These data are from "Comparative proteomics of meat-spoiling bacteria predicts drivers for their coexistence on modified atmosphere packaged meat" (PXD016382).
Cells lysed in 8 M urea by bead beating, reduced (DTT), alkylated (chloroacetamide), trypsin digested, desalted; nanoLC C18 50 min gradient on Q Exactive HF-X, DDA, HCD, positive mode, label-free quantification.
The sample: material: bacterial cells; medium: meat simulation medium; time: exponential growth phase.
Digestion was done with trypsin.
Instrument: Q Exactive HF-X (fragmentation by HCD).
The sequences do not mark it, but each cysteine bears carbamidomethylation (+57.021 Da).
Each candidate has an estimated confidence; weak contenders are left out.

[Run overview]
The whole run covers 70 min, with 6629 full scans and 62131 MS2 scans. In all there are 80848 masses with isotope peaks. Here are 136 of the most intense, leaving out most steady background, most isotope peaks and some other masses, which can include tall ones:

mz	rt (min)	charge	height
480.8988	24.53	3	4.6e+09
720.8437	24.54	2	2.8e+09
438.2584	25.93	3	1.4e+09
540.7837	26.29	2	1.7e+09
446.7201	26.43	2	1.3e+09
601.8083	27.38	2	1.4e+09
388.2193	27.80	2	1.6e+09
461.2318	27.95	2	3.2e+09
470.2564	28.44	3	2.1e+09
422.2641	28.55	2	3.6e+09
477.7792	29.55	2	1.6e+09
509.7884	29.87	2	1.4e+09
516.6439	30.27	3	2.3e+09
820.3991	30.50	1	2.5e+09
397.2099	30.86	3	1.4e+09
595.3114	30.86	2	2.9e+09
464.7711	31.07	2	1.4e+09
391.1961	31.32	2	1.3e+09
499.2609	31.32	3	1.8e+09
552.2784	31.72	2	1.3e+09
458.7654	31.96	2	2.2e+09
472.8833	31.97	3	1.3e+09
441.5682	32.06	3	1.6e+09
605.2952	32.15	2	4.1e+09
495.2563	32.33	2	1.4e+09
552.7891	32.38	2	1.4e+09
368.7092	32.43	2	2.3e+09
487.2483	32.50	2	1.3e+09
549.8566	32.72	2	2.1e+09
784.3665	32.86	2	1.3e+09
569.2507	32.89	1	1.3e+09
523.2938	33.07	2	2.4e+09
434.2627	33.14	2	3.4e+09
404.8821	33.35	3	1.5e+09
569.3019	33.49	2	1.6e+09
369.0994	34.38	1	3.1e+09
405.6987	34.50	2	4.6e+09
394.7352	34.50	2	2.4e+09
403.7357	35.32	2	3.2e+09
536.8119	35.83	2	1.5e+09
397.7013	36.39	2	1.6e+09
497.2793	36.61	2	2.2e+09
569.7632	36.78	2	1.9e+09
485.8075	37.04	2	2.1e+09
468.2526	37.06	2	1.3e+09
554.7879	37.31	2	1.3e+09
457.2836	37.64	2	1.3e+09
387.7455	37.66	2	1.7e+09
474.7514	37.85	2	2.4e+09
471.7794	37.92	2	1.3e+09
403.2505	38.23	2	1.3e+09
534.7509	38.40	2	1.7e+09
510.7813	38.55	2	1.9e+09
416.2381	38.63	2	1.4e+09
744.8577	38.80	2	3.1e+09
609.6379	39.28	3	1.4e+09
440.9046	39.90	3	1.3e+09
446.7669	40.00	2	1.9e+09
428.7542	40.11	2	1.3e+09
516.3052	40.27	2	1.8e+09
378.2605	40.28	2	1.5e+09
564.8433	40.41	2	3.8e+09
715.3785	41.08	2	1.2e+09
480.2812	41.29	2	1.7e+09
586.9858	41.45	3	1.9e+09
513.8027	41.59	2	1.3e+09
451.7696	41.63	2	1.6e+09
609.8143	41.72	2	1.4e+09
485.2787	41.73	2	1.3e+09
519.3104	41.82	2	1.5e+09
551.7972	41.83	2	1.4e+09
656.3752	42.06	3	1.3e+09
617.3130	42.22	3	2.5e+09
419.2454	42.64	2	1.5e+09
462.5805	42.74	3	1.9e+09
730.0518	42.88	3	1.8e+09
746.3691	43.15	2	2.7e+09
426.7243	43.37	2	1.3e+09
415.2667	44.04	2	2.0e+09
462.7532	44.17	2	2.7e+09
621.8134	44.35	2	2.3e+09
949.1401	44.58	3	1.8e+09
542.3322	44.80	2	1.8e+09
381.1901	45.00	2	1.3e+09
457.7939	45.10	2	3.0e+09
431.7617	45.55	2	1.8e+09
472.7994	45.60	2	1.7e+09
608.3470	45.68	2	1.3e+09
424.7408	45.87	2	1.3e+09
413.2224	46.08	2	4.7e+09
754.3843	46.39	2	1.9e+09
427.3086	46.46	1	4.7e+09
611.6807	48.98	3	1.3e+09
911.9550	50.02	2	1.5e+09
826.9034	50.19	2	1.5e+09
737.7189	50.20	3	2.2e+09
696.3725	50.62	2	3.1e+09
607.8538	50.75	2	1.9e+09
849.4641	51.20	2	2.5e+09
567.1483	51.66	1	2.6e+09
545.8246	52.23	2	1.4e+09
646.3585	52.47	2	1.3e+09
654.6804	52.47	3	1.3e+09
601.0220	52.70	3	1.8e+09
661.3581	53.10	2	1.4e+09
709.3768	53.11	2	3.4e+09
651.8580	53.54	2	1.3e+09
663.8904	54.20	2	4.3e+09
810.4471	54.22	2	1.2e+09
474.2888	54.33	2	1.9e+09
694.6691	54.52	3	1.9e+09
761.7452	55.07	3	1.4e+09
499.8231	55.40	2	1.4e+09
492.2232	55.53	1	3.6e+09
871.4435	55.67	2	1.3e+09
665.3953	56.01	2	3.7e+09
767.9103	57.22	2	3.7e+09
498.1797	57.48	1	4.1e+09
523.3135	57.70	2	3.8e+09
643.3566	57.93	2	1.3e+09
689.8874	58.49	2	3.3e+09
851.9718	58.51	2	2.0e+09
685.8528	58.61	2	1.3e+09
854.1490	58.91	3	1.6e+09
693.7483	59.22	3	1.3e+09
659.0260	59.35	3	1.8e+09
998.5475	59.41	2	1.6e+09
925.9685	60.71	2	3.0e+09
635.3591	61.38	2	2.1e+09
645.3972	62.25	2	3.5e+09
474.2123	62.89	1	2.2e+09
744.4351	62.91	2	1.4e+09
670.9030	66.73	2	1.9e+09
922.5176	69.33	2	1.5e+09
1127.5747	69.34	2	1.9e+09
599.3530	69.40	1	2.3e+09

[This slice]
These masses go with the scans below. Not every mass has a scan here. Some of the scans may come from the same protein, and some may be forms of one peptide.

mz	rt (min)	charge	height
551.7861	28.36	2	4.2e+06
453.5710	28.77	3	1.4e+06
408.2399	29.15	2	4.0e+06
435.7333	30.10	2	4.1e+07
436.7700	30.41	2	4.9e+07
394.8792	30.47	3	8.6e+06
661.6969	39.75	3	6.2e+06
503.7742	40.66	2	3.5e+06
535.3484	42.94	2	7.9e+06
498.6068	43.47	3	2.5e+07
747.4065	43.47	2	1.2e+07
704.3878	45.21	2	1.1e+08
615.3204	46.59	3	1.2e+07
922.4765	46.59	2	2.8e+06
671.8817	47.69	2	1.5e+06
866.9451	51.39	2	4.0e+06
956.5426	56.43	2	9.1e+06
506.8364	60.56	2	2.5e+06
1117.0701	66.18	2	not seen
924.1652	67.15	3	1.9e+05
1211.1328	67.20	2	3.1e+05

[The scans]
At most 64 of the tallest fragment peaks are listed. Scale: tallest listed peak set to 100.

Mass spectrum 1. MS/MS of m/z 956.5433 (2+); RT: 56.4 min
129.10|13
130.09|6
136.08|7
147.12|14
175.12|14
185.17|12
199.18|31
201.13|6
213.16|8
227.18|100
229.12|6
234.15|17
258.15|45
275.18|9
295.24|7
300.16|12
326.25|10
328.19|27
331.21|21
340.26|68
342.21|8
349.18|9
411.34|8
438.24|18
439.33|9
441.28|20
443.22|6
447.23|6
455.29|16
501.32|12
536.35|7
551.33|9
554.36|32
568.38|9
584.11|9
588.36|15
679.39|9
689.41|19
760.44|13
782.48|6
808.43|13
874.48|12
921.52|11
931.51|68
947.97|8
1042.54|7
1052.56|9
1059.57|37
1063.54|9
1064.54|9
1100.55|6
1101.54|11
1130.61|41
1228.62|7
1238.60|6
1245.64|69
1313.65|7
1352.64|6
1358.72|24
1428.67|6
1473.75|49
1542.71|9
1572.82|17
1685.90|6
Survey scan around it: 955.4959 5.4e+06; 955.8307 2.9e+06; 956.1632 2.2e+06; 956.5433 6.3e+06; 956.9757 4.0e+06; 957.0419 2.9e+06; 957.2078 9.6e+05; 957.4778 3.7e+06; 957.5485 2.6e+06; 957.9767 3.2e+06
ID: ILLVDIDAQGNATSGLGVR - near certain, 99%
Protein: Sporulation initiation inhibitor protein Soj (RAK27_13055, A0AAW9K4C1)
Peaks accounted for:
m/z 175.12: y1
m/z 185.17: internal-LV-CO
m/z 199.18: a2
m/z 201.13: internal-DI-CO
m/z 213.16: internal-LV
m/z 227.18: b2
m/z 229.12: internal-DI
m/z 258.15: internal-SGL
m/z 300.16: internal-IDA
m/z 326.25: internal-LLV
m/z 328.19: internal-LVD
m/z 331.21: y3
m/z 340.26: b3
m/z 411.34: a4
m/z 439.33: b4
m/z 441.28: internal-LLVD
m/z 443.22: internal-VDID
m/z 501.32: y5
m/z 536.35: b5-H2O
m/z 554.36: b5
m/z 588.36: y6
m/z 689.41: y7
m/z 760.44: y8
m/z 782.48: b7
m/z 874.48: y9
m/z 931.51: y10
m/z 1042.54: y11-NH3
m/z 1059.57: y11
m/z 1130.61: y12
m/z 1228.62: y13-NH3
m/z 1245.64: y13
m/z 1358.72: y14
m/z 1473.75: y15
m/z 1572.82: y16
m/z 1685.90: y17

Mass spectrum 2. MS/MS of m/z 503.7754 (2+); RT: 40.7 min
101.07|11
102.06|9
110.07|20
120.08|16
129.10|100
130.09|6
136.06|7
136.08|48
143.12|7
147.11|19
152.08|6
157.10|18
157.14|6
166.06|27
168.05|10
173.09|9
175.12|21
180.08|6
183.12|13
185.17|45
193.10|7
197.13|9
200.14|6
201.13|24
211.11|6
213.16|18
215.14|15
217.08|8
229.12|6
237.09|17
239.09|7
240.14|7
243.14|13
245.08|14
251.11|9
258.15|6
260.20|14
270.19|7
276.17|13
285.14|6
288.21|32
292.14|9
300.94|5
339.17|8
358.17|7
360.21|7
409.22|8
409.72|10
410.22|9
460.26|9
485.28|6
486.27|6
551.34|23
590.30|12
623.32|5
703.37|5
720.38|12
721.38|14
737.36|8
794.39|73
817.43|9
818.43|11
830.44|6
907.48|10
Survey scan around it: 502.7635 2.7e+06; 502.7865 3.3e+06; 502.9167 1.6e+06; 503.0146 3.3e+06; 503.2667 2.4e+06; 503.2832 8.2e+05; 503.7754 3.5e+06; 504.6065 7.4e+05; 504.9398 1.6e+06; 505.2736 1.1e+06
ID: VLGFTEQGR - near certain, 99%
Protein: tRNA(Met) cytidine acetate ligase (tmcAL, A0AAW9K5Y4)
Peaks accounted for:
m/z 101.07: Q immonium
m/z 102.06: E immonium
m/z 120.08: F immonium
m/z 175.12: y1
m/z 185.17: a2
m/z 213.16: b2
m/z 270.19: b3
m/z 360.21: y3
m/z 590.30: y5
m/z 737.36: y6
m/z 794.39: y7
m/z 907.48: y8
Probable second peptide in the scan: GVEVQAVHFHSPPYTSPR (4+), giving b2 157.10, y4 460.26, y5 623.32, y6 720.38, y7 817.43

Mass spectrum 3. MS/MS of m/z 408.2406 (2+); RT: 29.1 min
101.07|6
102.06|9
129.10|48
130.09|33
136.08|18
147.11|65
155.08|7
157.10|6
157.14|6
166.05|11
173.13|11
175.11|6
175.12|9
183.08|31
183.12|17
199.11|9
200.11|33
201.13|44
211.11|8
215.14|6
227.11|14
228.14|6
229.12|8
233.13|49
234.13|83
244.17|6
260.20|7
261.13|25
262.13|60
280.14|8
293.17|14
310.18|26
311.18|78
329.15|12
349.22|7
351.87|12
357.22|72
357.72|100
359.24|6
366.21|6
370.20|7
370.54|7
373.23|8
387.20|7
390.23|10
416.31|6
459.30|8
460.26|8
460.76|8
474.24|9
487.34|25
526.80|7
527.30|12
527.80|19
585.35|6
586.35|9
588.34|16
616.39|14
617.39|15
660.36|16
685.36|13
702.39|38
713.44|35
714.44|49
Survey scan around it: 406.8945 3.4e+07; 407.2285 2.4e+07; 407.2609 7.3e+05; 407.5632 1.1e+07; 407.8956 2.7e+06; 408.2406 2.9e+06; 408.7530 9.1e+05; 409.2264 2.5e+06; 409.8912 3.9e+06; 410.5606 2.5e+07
ID: INEAQLK - likely, 80% or LNDINVK - long shot, 10%
Protein: MarR family transcriptional regulator (RAK27_04425, A0AAW9JN95), if the peptide is right
Peaks accounted for under the best match:
m/z 101.07: Q immonium
m/z 102.06: E immonium
m/z 129.10: y1-H2O
m/z 130.09: y1-NH3
m/z 147.11: y1
m/z 211.11: b2-NH3
m/z 228.14: b2
m/z 260.20: y2
m/z 459.30: y4
m/z 588.34: y5
m/z 685.36: y6-NH3
m/z 702.39: y6

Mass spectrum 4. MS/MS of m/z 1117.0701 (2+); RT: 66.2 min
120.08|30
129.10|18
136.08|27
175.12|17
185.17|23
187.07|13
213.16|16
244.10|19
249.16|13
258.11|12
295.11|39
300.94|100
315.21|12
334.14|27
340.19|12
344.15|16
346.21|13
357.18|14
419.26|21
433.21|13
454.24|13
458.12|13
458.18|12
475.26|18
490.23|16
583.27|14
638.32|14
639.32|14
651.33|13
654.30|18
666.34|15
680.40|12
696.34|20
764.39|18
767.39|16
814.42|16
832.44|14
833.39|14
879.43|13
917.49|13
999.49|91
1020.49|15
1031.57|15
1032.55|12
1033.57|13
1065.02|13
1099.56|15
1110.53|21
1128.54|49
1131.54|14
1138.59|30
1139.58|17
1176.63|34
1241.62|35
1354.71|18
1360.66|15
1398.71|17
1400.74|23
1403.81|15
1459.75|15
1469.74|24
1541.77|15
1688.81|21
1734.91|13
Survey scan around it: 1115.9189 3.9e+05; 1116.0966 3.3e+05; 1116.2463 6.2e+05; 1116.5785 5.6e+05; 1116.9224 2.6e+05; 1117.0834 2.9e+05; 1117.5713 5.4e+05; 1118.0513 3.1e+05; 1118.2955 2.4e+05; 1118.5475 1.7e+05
ID: VLEGFFADLIEPTYYEAQK - near certain, 99%
Protein: Nuclease SbcCD subunit D (sbcD, A0AAW9K0U8)
Peaks accounted for:
m/z 120.08: F immonium
m/z 129.10: y1-H2O
m/z 136.08: Y immonium
m/z 185.17: a2
m/z 213.16: b2
m/z 334.14: internal-EGF
m/z 340.19: internal-IEP
m/z 346.21: y3
m/z 475.26: y4
m/z 638.32: y5
m/z 879.43: b8
m/z 999.49: y8
m/z 1110.53: y9-H2O
m/z 1128.54: y9
m/z 1241.62: y10
m/z 1354.71: y11
m/z 1469.74: y12

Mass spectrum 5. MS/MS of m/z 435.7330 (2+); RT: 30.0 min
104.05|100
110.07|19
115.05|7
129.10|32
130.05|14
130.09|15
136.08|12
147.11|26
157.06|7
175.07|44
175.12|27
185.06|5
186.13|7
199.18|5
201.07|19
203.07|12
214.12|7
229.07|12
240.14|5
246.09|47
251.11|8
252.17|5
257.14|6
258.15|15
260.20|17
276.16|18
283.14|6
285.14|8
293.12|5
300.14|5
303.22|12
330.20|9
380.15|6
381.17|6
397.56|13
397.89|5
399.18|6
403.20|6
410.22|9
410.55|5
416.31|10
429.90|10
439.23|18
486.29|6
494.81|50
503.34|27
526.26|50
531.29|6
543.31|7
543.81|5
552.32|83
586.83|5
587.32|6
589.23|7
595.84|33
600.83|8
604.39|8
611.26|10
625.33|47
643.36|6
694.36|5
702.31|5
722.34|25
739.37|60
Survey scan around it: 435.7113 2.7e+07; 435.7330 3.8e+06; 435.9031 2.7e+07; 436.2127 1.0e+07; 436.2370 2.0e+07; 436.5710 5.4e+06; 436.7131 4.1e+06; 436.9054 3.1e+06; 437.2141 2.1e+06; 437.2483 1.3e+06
ID: HFNPDLK - very likely, 90%
Protein: Sporulation initiation inhibitor protein Soj (RAK27_13055, A0AAW9K4C1)
Peaks accounted for:
m/z 110.07: H immonium
m/z 129.10: y1-H2O
m/z 130.09: y1-NH3
m/z 147.11: y1
m/z 257.14: a2
m/z 260.20: y2
m/z 285.14: b2
m/z 381.17: b3-H2O
m/z 399.18: b3
m/z 611.26: b5
Probable second peptide in the scan: DSDDRLTSLKR (3+), giving y1 175.12, b2 203.07, y2 303.22, y3 416.31, y4 503.34, b5 589.23, y5 604.39, b6 702.31

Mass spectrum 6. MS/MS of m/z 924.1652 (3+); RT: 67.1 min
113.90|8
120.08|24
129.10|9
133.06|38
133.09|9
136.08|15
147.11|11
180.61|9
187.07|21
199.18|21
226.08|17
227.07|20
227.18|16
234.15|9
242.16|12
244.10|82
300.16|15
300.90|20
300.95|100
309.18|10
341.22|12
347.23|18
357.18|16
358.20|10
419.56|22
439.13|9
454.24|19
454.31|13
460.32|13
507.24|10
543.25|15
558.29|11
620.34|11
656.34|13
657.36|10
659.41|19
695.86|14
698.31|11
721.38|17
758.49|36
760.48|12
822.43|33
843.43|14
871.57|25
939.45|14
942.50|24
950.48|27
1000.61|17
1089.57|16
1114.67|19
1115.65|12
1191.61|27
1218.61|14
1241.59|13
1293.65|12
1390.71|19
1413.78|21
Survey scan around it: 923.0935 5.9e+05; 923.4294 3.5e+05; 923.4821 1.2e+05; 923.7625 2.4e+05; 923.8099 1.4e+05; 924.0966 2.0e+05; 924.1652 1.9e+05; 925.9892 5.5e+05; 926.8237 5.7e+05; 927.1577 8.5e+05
ID: no peptide assigned

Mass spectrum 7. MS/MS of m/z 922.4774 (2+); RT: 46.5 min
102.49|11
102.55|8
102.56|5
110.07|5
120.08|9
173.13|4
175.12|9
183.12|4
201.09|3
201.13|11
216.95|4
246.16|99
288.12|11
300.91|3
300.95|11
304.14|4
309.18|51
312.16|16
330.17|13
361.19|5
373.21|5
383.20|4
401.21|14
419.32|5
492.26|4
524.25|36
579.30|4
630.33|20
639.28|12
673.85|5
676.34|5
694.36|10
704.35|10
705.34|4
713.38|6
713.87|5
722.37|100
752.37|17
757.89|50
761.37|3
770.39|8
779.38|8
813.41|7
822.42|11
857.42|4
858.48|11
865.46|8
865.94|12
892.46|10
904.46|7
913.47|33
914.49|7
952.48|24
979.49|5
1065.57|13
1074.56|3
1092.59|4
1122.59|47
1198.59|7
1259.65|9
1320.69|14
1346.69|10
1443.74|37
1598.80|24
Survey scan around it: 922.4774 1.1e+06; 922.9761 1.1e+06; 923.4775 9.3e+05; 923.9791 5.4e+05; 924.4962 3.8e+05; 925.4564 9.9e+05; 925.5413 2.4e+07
ID: LSEAPSHGLSIIDYDAR - near certain, 99%
Protein: Sporulation initiation inhibitor protein Soj (RAK27_13055, A0AAW9K4C1)
Peaks accounted for:
m/z 110.07: H immonium
m/z 173.13: a2
m/z 175.12: y1
m/z 183.12: b2-H2O
m/z 201.09: internal-EA
m/z 201.13: b2
m/z 246.16: y2
m/z 288.12: internal-SEA
m/z 312.16: b3-H2O
m/z 330.17: b3
m/z 361.19: y3
m/z 373.21: a4
m/z 383.20: b4-H2O
m/z 401.21: b4
m/z 492.26: internal-PSHGL
m/z 524.25: y4
m/z 579.30: internal-PSHGLS
m/z 630.33: y11++
m/z 639.28: y5
m/z 673.85: y12++
m/z 704.35: b7-H2O
m/z 713.38: y13-H2O++
m/z 713.87: y13-NH3++
m/z 722.37: y13++
m/z 752.37: y6
m/z 757.89: y14++
m/z 761.37: b8-H2O
m/z 779.38: b8
m/z 813.41: y15-H2O++
m/z 822.42: y15++
m/z 857.42: y16-NH3++
m/z 865.46: y7
m/z 865.94: y16++
m/z 892.46: b9
m/z 913.47: parent-H2O++
m/z 952.48: y8
m/z 979.49: b10
m/z 1065.57: y9
m/z 1074.56: b11-H2O
m/z 1092.59: b11
m/z 1122.59: y10
m/z 1259.65: y11
m/z 1320.69: b13
m/z 1346.69: y12
m/z 1443.74: y13
m/z 1598.80: b15

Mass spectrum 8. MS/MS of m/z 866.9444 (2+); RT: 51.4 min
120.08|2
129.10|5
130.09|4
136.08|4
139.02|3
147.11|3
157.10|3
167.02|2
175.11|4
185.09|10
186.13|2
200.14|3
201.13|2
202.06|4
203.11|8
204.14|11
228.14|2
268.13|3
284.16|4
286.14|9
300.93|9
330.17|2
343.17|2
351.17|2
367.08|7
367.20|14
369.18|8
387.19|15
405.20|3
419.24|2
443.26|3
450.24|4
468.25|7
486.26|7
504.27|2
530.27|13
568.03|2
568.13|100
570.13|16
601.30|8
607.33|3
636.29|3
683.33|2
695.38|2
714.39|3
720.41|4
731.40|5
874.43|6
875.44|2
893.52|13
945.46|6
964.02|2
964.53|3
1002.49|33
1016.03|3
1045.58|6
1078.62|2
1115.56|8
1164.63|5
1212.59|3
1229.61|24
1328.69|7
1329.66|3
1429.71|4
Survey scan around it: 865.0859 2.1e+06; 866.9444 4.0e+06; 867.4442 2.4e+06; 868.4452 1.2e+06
ID: TTTTVNLGACLAYYGK - near certain, 99%
Protein: Sporulation initiation inhibitor protein Soj (RAK27_13055, A0AAW9K4C1)
Peaks accounted for:
m/z 129.10: y1-H2O
m/z 130.09: y1-NH3
m/z 136.08: Y immonium
m/z 147.11: y1
m/z 175.11: a2
m/z 185.09: b2-H2O
m/z 186.13: y2-H2O
m/z 200.14: internal-NL-CO
m/z 201.13: internal-TV
m/z 203.11: b2
m/z 204.14: y2
m/z 228.14: internal-NL
m/z 286.14: b3-H2O
m/z 367.20: y3
m/z 387.19: b4-H2O
m/z 405.20: b4
m/z 486.26: b5-H2O
m/z 504.27: b5
m/z 530.27: y4
m/z 601.30: y5
m/z 714.39: y6
m/z 731.40: b7
m/z 874.43: y7
m/z 945.46: y8
m/z 1002.49: y9
m/z 1115.56: y10
m/z 1212.59: y11-NH3
m/z 1229.61: y11
m/z 1328.69: y12

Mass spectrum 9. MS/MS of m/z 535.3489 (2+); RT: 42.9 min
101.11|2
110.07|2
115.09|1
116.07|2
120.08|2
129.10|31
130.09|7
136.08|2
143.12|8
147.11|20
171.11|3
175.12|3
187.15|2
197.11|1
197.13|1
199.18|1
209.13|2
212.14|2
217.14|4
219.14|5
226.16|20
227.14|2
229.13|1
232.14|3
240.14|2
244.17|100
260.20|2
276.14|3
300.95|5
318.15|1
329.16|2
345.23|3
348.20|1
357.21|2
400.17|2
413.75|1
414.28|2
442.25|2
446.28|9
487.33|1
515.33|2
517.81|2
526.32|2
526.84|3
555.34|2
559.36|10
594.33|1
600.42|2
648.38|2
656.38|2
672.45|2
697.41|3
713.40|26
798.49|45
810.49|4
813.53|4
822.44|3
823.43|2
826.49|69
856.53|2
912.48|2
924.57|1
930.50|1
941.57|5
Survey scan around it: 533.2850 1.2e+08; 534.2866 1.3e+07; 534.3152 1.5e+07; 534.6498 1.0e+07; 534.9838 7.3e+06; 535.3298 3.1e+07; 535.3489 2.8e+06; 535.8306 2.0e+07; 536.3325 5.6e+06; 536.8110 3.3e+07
ID: KQAQQLLIK - very likely, 90%
Protein: N-acetylmuramic acid 6-phosphate etherase (murQ, A0AAW9JZA0)
Peaks accounted for:
m/z 101.11: a1
m/z 129.10: y1-H2O
m/z 130.09: y1-NH3
m/z 147.11: y1
m/z 240.14: b2-NH3
m/z 260.20: y2
m/z 526.84: parent-NH3++
m/z 697.41: b6
m/z 810.49: b7
m/z 813.53: y7
m/z 924.57: y8-NH3

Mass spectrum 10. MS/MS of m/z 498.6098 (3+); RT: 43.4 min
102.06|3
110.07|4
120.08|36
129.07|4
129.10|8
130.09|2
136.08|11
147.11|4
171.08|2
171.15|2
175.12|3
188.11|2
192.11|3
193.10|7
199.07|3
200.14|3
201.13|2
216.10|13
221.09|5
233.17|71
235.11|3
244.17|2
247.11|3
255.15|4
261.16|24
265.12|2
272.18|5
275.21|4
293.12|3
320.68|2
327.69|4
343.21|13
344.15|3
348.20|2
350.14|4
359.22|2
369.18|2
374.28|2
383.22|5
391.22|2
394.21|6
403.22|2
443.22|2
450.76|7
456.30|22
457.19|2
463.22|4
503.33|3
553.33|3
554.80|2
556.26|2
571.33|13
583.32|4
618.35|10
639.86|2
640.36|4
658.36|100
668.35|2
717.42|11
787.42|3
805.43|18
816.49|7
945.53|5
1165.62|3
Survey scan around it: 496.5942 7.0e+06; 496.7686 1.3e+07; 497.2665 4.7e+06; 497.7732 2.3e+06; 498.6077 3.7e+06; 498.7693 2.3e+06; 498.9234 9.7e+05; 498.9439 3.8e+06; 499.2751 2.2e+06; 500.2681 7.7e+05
ID: TNLGYEVVDEVKK - very likely, 90%
Protein: Sporulation initiation inhibitor protein Soj (RAK27_13055, A0AAW9K4C1)
Peaks accounted for:
m/z 102.06: E immonium
m/z 129.10: y1-H2O
m/z 130.09: y1-NH3
m/z 136.08: Y immonium
m/z 147.11: y1
m/z 188.11: a2
m/z 199.07: b2-NH3
m/z 216.10: b2
m/z 275.21: y2
m/z 359.22: y6++
m/z 369.18: b4-NH3
m/z 374.28: y3
m/z 503.33: y4
m/z 554.80: y9++
m/z 583.32: y10++
m/z 618.35: y5
m/z 639.86: y11++
m/z 717.42: y6
m/z 816.49: y7
m/z 945.53: y8
m/z 1165.62: y10

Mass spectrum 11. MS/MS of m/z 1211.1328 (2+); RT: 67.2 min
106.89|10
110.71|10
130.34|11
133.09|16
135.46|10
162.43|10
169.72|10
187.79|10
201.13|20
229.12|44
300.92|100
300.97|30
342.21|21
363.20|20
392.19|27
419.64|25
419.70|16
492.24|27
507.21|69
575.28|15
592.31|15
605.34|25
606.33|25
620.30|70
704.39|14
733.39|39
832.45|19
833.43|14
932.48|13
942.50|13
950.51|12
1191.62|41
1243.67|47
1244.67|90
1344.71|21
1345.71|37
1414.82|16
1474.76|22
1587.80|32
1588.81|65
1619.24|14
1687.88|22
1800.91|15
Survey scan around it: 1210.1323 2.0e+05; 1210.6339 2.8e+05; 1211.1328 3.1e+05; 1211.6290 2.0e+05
ID: DIYDILVN[Deamidated]ETPVDEVVLETSR as its M+1 isotope - toss-up, 55% or DIYDILVNETPVDEVVLETSR as its M+2 isotope - long shot, 35%
Protein: Sporulation initiation inhibitor protein Soj (RAK27_13055, A0AAW9K4C1)
Peaks accounted for under the best match:
m/z 201.13: a2
m/z 229.12: b2
m/z 342.21: internal-DIL
m/z 363.20: y3
m/z 392.19: b3
m/z 492.24: y4
m/z 507.21: b4
m/z 605.34: y5
m/z 620.30: b5
m/z 704.39: y6
m/z 733.39: b6
m/z 832.45: b7
m/z 1243.67: y11
m/z 1244.67: y11 isotope
m/z 1344.71: y12
m/z 1345.71: y12 isotope
m/z 1588.81: y14
m/z 1687.88: y15
m/z 1800.91: y16

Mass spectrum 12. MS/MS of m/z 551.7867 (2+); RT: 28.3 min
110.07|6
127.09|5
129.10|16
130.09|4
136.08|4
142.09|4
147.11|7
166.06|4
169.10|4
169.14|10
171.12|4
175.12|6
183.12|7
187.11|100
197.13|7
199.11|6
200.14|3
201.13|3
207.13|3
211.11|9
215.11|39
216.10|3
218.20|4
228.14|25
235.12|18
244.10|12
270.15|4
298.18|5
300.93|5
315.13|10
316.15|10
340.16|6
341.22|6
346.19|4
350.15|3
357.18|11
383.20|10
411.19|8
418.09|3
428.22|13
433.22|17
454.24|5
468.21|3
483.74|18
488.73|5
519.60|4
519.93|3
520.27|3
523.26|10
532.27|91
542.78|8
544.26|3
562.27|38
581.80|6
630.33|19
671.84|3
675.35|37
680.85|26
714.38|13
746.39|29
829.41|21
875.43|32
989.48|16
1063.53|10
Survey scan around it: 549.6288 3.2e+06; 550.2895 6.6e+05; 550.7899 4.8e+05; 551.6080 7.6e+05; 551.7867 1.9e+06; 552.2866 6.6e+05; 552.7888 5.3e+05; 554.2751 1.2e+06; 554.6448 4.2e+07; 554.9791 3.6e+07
ID: INEAIESGNR - near certain, 99%
Protein: Cation-translocating P-type ATPase (RAK27_15410, A0AAW9K943)
Peaks accounted for:
m/z 175.12: y1
m/z 200.14: a2
m/z 211.11: b2-NH3
m/z 228.14: b2
m/z 315.13: internal-NEA
m/z 340.16: b3-NH3
m/z 346.19: y3
m/z 357.18: b3
m/z 411.19: b4-NH3
m/z 428.22: b4
m/z 433.22: y4
m/z 542.78: parent-H2O++
m/z 544.26: y5-H2O
m/z 562.27: y5
m/z 675.35: y6
m/z 746.39: y7
m/z 875.43: y8
m/z 989.48: y9

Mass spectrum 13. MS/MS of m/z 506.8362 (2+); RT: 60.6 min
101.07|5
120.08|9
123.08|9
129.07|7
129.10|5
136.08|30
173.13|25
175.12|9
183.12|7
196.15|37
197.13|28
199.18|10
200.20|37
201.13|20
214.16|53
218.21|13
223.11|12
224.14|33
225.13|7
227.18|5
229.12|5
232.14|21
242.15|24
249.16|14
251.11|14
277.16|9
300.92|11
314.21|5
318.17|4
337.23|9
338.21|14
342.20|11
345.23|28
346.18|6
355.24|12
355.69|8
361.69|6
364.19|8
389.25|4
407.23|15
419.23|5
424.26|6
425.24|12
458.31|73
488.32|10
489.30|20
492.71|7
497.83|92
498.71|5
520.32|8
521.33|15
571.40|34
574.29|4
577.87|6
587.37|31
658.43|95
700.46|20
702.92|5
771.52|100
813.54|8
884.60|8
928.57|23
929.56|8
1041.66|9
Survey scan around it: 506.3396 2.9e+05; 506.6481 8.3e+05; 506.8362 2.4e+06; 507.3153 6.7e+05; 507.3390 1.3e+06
ID: QLLSILLGR - near certain, 99%
Protein: MarR family transcriptional regulator (RAK27_04425, A0AAW9JN95)
Peaks accounted for:
m/z 101.07: a1
m/z 173.13: internal-LS-CO
m/z 175.12: y1
m/z 183.12: internal-LS-H2O
m/z 199.18: internal-LL-CO
m/z 201.13: internal-LS
m/z 214.16: a2
m/z 224.14: b2-H2O
m/z 225.13: b2-NH3
m/z 227.18: internal-LL
m/z 232.14: y2
m/z 242.15: b2
m/z 314.21: internal-LLS
m/z 337.23: b3-H2O
m/z 338.21: b3-NH3
m/z 345.23: y3
m/z 355.24: b3
m/z 424.26: b4-H2O
m/z 425.24: b4-NH3
m/z 458.31: y4
m/z 497.83: parent-H2O++
m/z 571.40: y5
m/z 658.43: y6
m/z 771.52: y7
m/z 884.60: y8

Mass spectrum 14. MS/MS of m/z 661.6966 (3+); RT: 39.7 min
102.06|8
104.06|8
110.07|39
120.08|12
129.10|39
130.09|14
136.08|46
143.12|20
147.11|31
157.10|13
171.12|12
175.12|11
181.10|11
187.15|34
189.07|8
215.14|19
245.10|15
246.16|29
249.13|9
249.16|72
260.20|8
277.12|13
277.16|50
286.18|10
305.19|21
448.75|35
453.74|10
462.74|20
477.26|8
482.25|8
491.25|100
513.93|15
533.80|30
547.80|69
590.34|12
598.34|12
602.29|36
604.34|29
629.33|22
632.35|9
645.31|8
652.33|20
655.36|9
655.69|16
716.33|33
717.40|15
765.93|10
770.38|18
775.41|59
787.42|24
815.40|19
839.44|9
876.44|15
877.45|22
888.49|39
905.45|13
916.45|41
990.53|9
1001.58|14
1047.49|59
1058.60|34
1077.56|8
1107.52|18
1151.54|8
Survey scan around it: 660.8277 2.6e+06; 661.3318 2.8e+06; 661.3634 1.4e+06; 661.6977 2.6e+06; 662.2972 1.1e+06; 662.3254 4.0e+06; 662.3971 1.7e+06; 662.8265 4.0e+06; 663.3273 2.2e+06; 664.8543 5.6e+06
ID: unknown

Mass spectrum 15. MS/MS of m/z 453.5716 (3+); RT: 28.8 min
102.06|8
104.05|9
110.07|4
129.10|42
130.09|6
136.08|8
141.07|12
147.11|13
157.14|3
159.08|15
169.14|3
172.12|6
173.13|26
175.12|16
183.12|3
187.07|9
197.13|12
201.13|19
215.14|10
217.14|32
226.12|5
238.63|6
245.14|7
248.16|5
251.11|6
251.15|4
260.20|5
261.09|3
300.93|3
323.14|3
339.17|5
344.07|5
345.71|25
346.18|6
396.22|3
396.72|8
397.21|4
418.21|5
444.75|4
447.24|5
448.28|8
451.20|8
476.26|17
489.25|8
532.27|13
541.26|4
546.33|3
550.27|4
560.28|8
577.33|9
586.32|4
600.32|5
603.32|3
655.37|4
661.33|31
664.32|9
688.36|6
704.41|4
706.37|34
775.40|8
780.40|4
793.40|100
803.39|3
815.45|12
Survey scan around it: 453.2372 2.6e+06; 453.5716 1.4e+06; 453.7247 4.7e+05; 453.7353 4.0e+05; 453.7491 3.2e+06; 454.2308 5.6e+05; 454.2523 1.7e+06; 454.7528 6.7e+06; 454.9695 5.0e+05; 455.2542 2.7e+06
ID: GENNKPLEPMTK as its M+1 isotope - very likely, 85%
Protein: Cation-translocating P-type ATPase (RAK27_15410, A0AAW9K943)
Peaks accounted for:
m/z 102.06: E immonium
m/z 104.05: M immonium
m/z 129.10: y1-H2O
m/z 130.09: y1-NH3
m/z 147.11: y1
m/z 159.08: a2
m/z 187.07: b2
m/z 238.63: y4++
m/z 248.16: y2
m/z 476.26: y4
m/z 586.32: y10++
m/z 815.45: y7

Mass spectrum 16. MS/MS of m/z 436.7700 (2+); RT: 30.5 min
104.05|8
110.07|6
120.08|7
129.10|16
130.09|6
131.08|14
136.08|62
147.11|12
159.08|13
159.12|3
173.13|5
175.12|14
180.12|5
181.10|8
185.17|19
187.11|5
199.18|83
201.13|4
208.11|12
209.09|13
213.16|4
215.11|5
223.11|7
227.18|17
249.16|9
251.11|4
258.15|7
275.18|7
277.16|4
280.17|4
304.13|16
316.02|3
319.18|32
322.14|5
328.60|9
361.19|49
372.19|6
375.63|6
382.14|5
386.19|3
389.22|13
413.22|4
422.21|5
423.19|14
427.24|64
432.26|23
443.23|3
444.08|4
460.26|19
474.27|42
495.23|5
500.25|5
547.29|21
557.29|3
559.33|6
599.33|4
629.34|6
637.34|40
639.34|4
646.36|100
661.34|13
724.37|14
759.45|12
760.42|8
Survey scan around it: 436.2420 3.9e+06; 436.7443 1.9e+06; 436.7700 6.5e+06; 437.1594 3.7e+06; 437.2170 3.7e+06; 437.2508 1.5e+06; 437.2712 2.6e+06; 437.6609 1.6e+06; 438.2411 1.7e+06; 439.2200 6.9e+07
ID: IISVANQK - near certain, 99%
Protein: Sporulation initiation inhibitor protein Soj (RAK27_13055, A0AAW9K4C1)
Peaks accounted for:
m/z 129.10: y1-H2O
m/z 130.09: y1-NH3
m/z 147.11: y1
m/z 199.18: a2
m/z 227.18: b2
m/z 258.15: y2-NH3
m/z 275.18: y2
m/z 280.17: y5++
m/z 372.19: y3-NH3
m/z 389.22: y3
m/z 413.22: internal-VANQ
m/z 443.23: y4-NH3
m/z 460.26: y4
m/z 559.33: y5
m/z 629.34: y6-NH3
m/z 646.36: y6
m/z 759.45: y7

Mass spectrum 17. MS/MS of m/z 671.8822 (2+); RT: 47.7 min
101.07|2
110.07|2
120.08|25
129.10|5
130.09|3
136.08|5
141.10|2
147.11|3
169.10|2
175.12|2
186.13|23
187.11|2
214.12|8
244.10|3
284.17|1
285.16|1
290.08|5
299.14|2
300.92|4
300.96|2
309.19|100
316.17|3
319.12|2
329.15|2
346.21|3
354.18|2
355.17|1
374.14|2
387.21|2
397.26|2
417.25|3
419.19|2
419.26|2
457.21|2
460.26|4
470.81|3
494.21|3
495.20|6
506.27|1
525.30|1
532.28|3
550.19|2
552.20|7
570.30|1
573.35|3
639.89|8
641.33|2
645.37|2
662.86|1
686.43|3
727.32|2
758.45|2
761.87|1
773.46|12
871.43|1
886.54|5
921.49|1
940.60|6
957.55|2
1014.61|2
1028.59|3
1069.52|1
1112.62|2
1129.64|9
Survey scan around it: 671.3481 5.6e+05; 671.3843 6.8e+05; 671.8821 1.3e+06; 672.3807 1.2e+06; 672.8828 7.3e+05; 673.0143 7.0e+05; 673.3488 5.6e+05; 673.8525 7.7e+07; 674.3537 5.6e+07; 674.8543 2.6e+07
ID: NVDQLSLLNQAK - near certain, 99%
Protein: Cation-translocating P-type ATPase (RAK27_15410, A0AAW9K943)
Peaks accounted for:
m/z 101.07: Q immonium
m/z 129.10: y1-H2O
m/z 130.09: y1-NH3
m/z 147.11: y1
m/z 186.13: a2
m/z 214.12: b2
m/z 329.15: b3
m/z 346.21: y3
m/z 457.21: b4
m/z 460.26: y4
m/z 570.30: b5
m/z 573.35: y5
m/z 686.43: y6
m/z 773.46: y7
m/z 886.54: y8
m/z 1014.61: y9
m/z 1129.64: y10

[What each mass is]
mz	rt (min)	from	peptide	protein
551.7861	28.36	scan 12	INEAIESGNR	Cation-translocating P-type ATPase (A0AAW9K943)
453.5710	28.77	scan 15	GENNKPLEPMTK as its M+1 isotope	Cation-translocating P-type ATPase (A0AAW9K943)
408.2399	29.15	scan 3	INEAQLK (uncertain)	MarR family transcriptional regulator (A0AAW9JN95), if the peptide is right
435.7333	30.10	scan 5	HFNPDLK	Sporulation initiation inhibitor protein Soj (A0AAW9K4C1)
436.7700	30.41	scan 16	IISVANQK	Sporulation initiation inhibitor protein Soj (A0AAW9K4C1)
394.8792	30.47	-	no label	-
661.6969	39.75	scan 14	no label	-
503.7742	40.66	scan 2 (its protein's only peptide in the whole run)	VLGFTEQGR	tmcAL (rests on one peptide)
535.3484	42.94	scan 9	KQAQQLLIK	murQ
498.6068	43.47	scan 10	TNLGYEVVDEVKK	Sporulation initiation inhibitor protein Soj (A0AAW9K4C1)
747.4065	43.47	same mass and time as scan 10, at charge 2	TNLGYEVVDEVKK	Sporulation initiation inhibitor protein Soj (A0AAW9K4C1)
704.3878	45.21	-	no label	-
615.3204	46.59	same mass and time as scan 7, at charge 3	LSEAPSHGLSIIDYDAR	Sporulation initiation inhibitor protein Soj (A0AAW9K4C1)
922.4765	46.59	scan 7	LSEAPSHGLSIIDYDAR	Sporulation initiation inhibitor protein Soj (A0AAW9K4C1)
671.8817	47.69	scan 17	NVDQLSLLNQAK	Cation-translocating P-type ATPase (A0AAW9K943)
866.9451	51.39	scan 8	TTTTVNLGACLAYYGK	Sporulation initiation inhibitor protein Soj (A0AAW9K4C1)
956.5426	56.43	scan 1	ILLVDIDAQGNATSGLGVR	Sporulation initiation inhibitor protein Soj (A0AAW9K4C1)
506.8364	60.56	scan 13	QLLSILLGR	MarR family transcriptional regulator (A0AAW9JN95)
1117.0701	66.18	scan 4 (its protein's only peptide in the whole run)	VLEGFFADLIEPTYYEAQK	sbcD (rests on one peptide)
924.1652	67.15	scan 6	no label	-
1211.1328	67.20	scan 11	DIYDILVN[Deamidated]ETPVDEVVLETSR as its M+1 isotope (uncertain)	Sporulation initiation inhibitor protein Soj (A0AAW9K4C1)

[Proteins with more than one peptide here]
- Scans 1, 5, 7, 8, 10, 11 and 16: 7 peptides of Sporulation initiation inhibitor protein Soj (RAK27_13055, A0AAW9K4C1). These scans cover residues 4-11, 17-32, 34-52, 59-79, 171-177, 190-202 and 219-235 of its 254 residues.
- Scans 12, 15 and 17: 3 peptides of Cation-translocating P-type ATPase (RAK27_15410, A0AAW9K943). These scans cover residues 22-33, 90-101 and 402-411 of its 781 residues.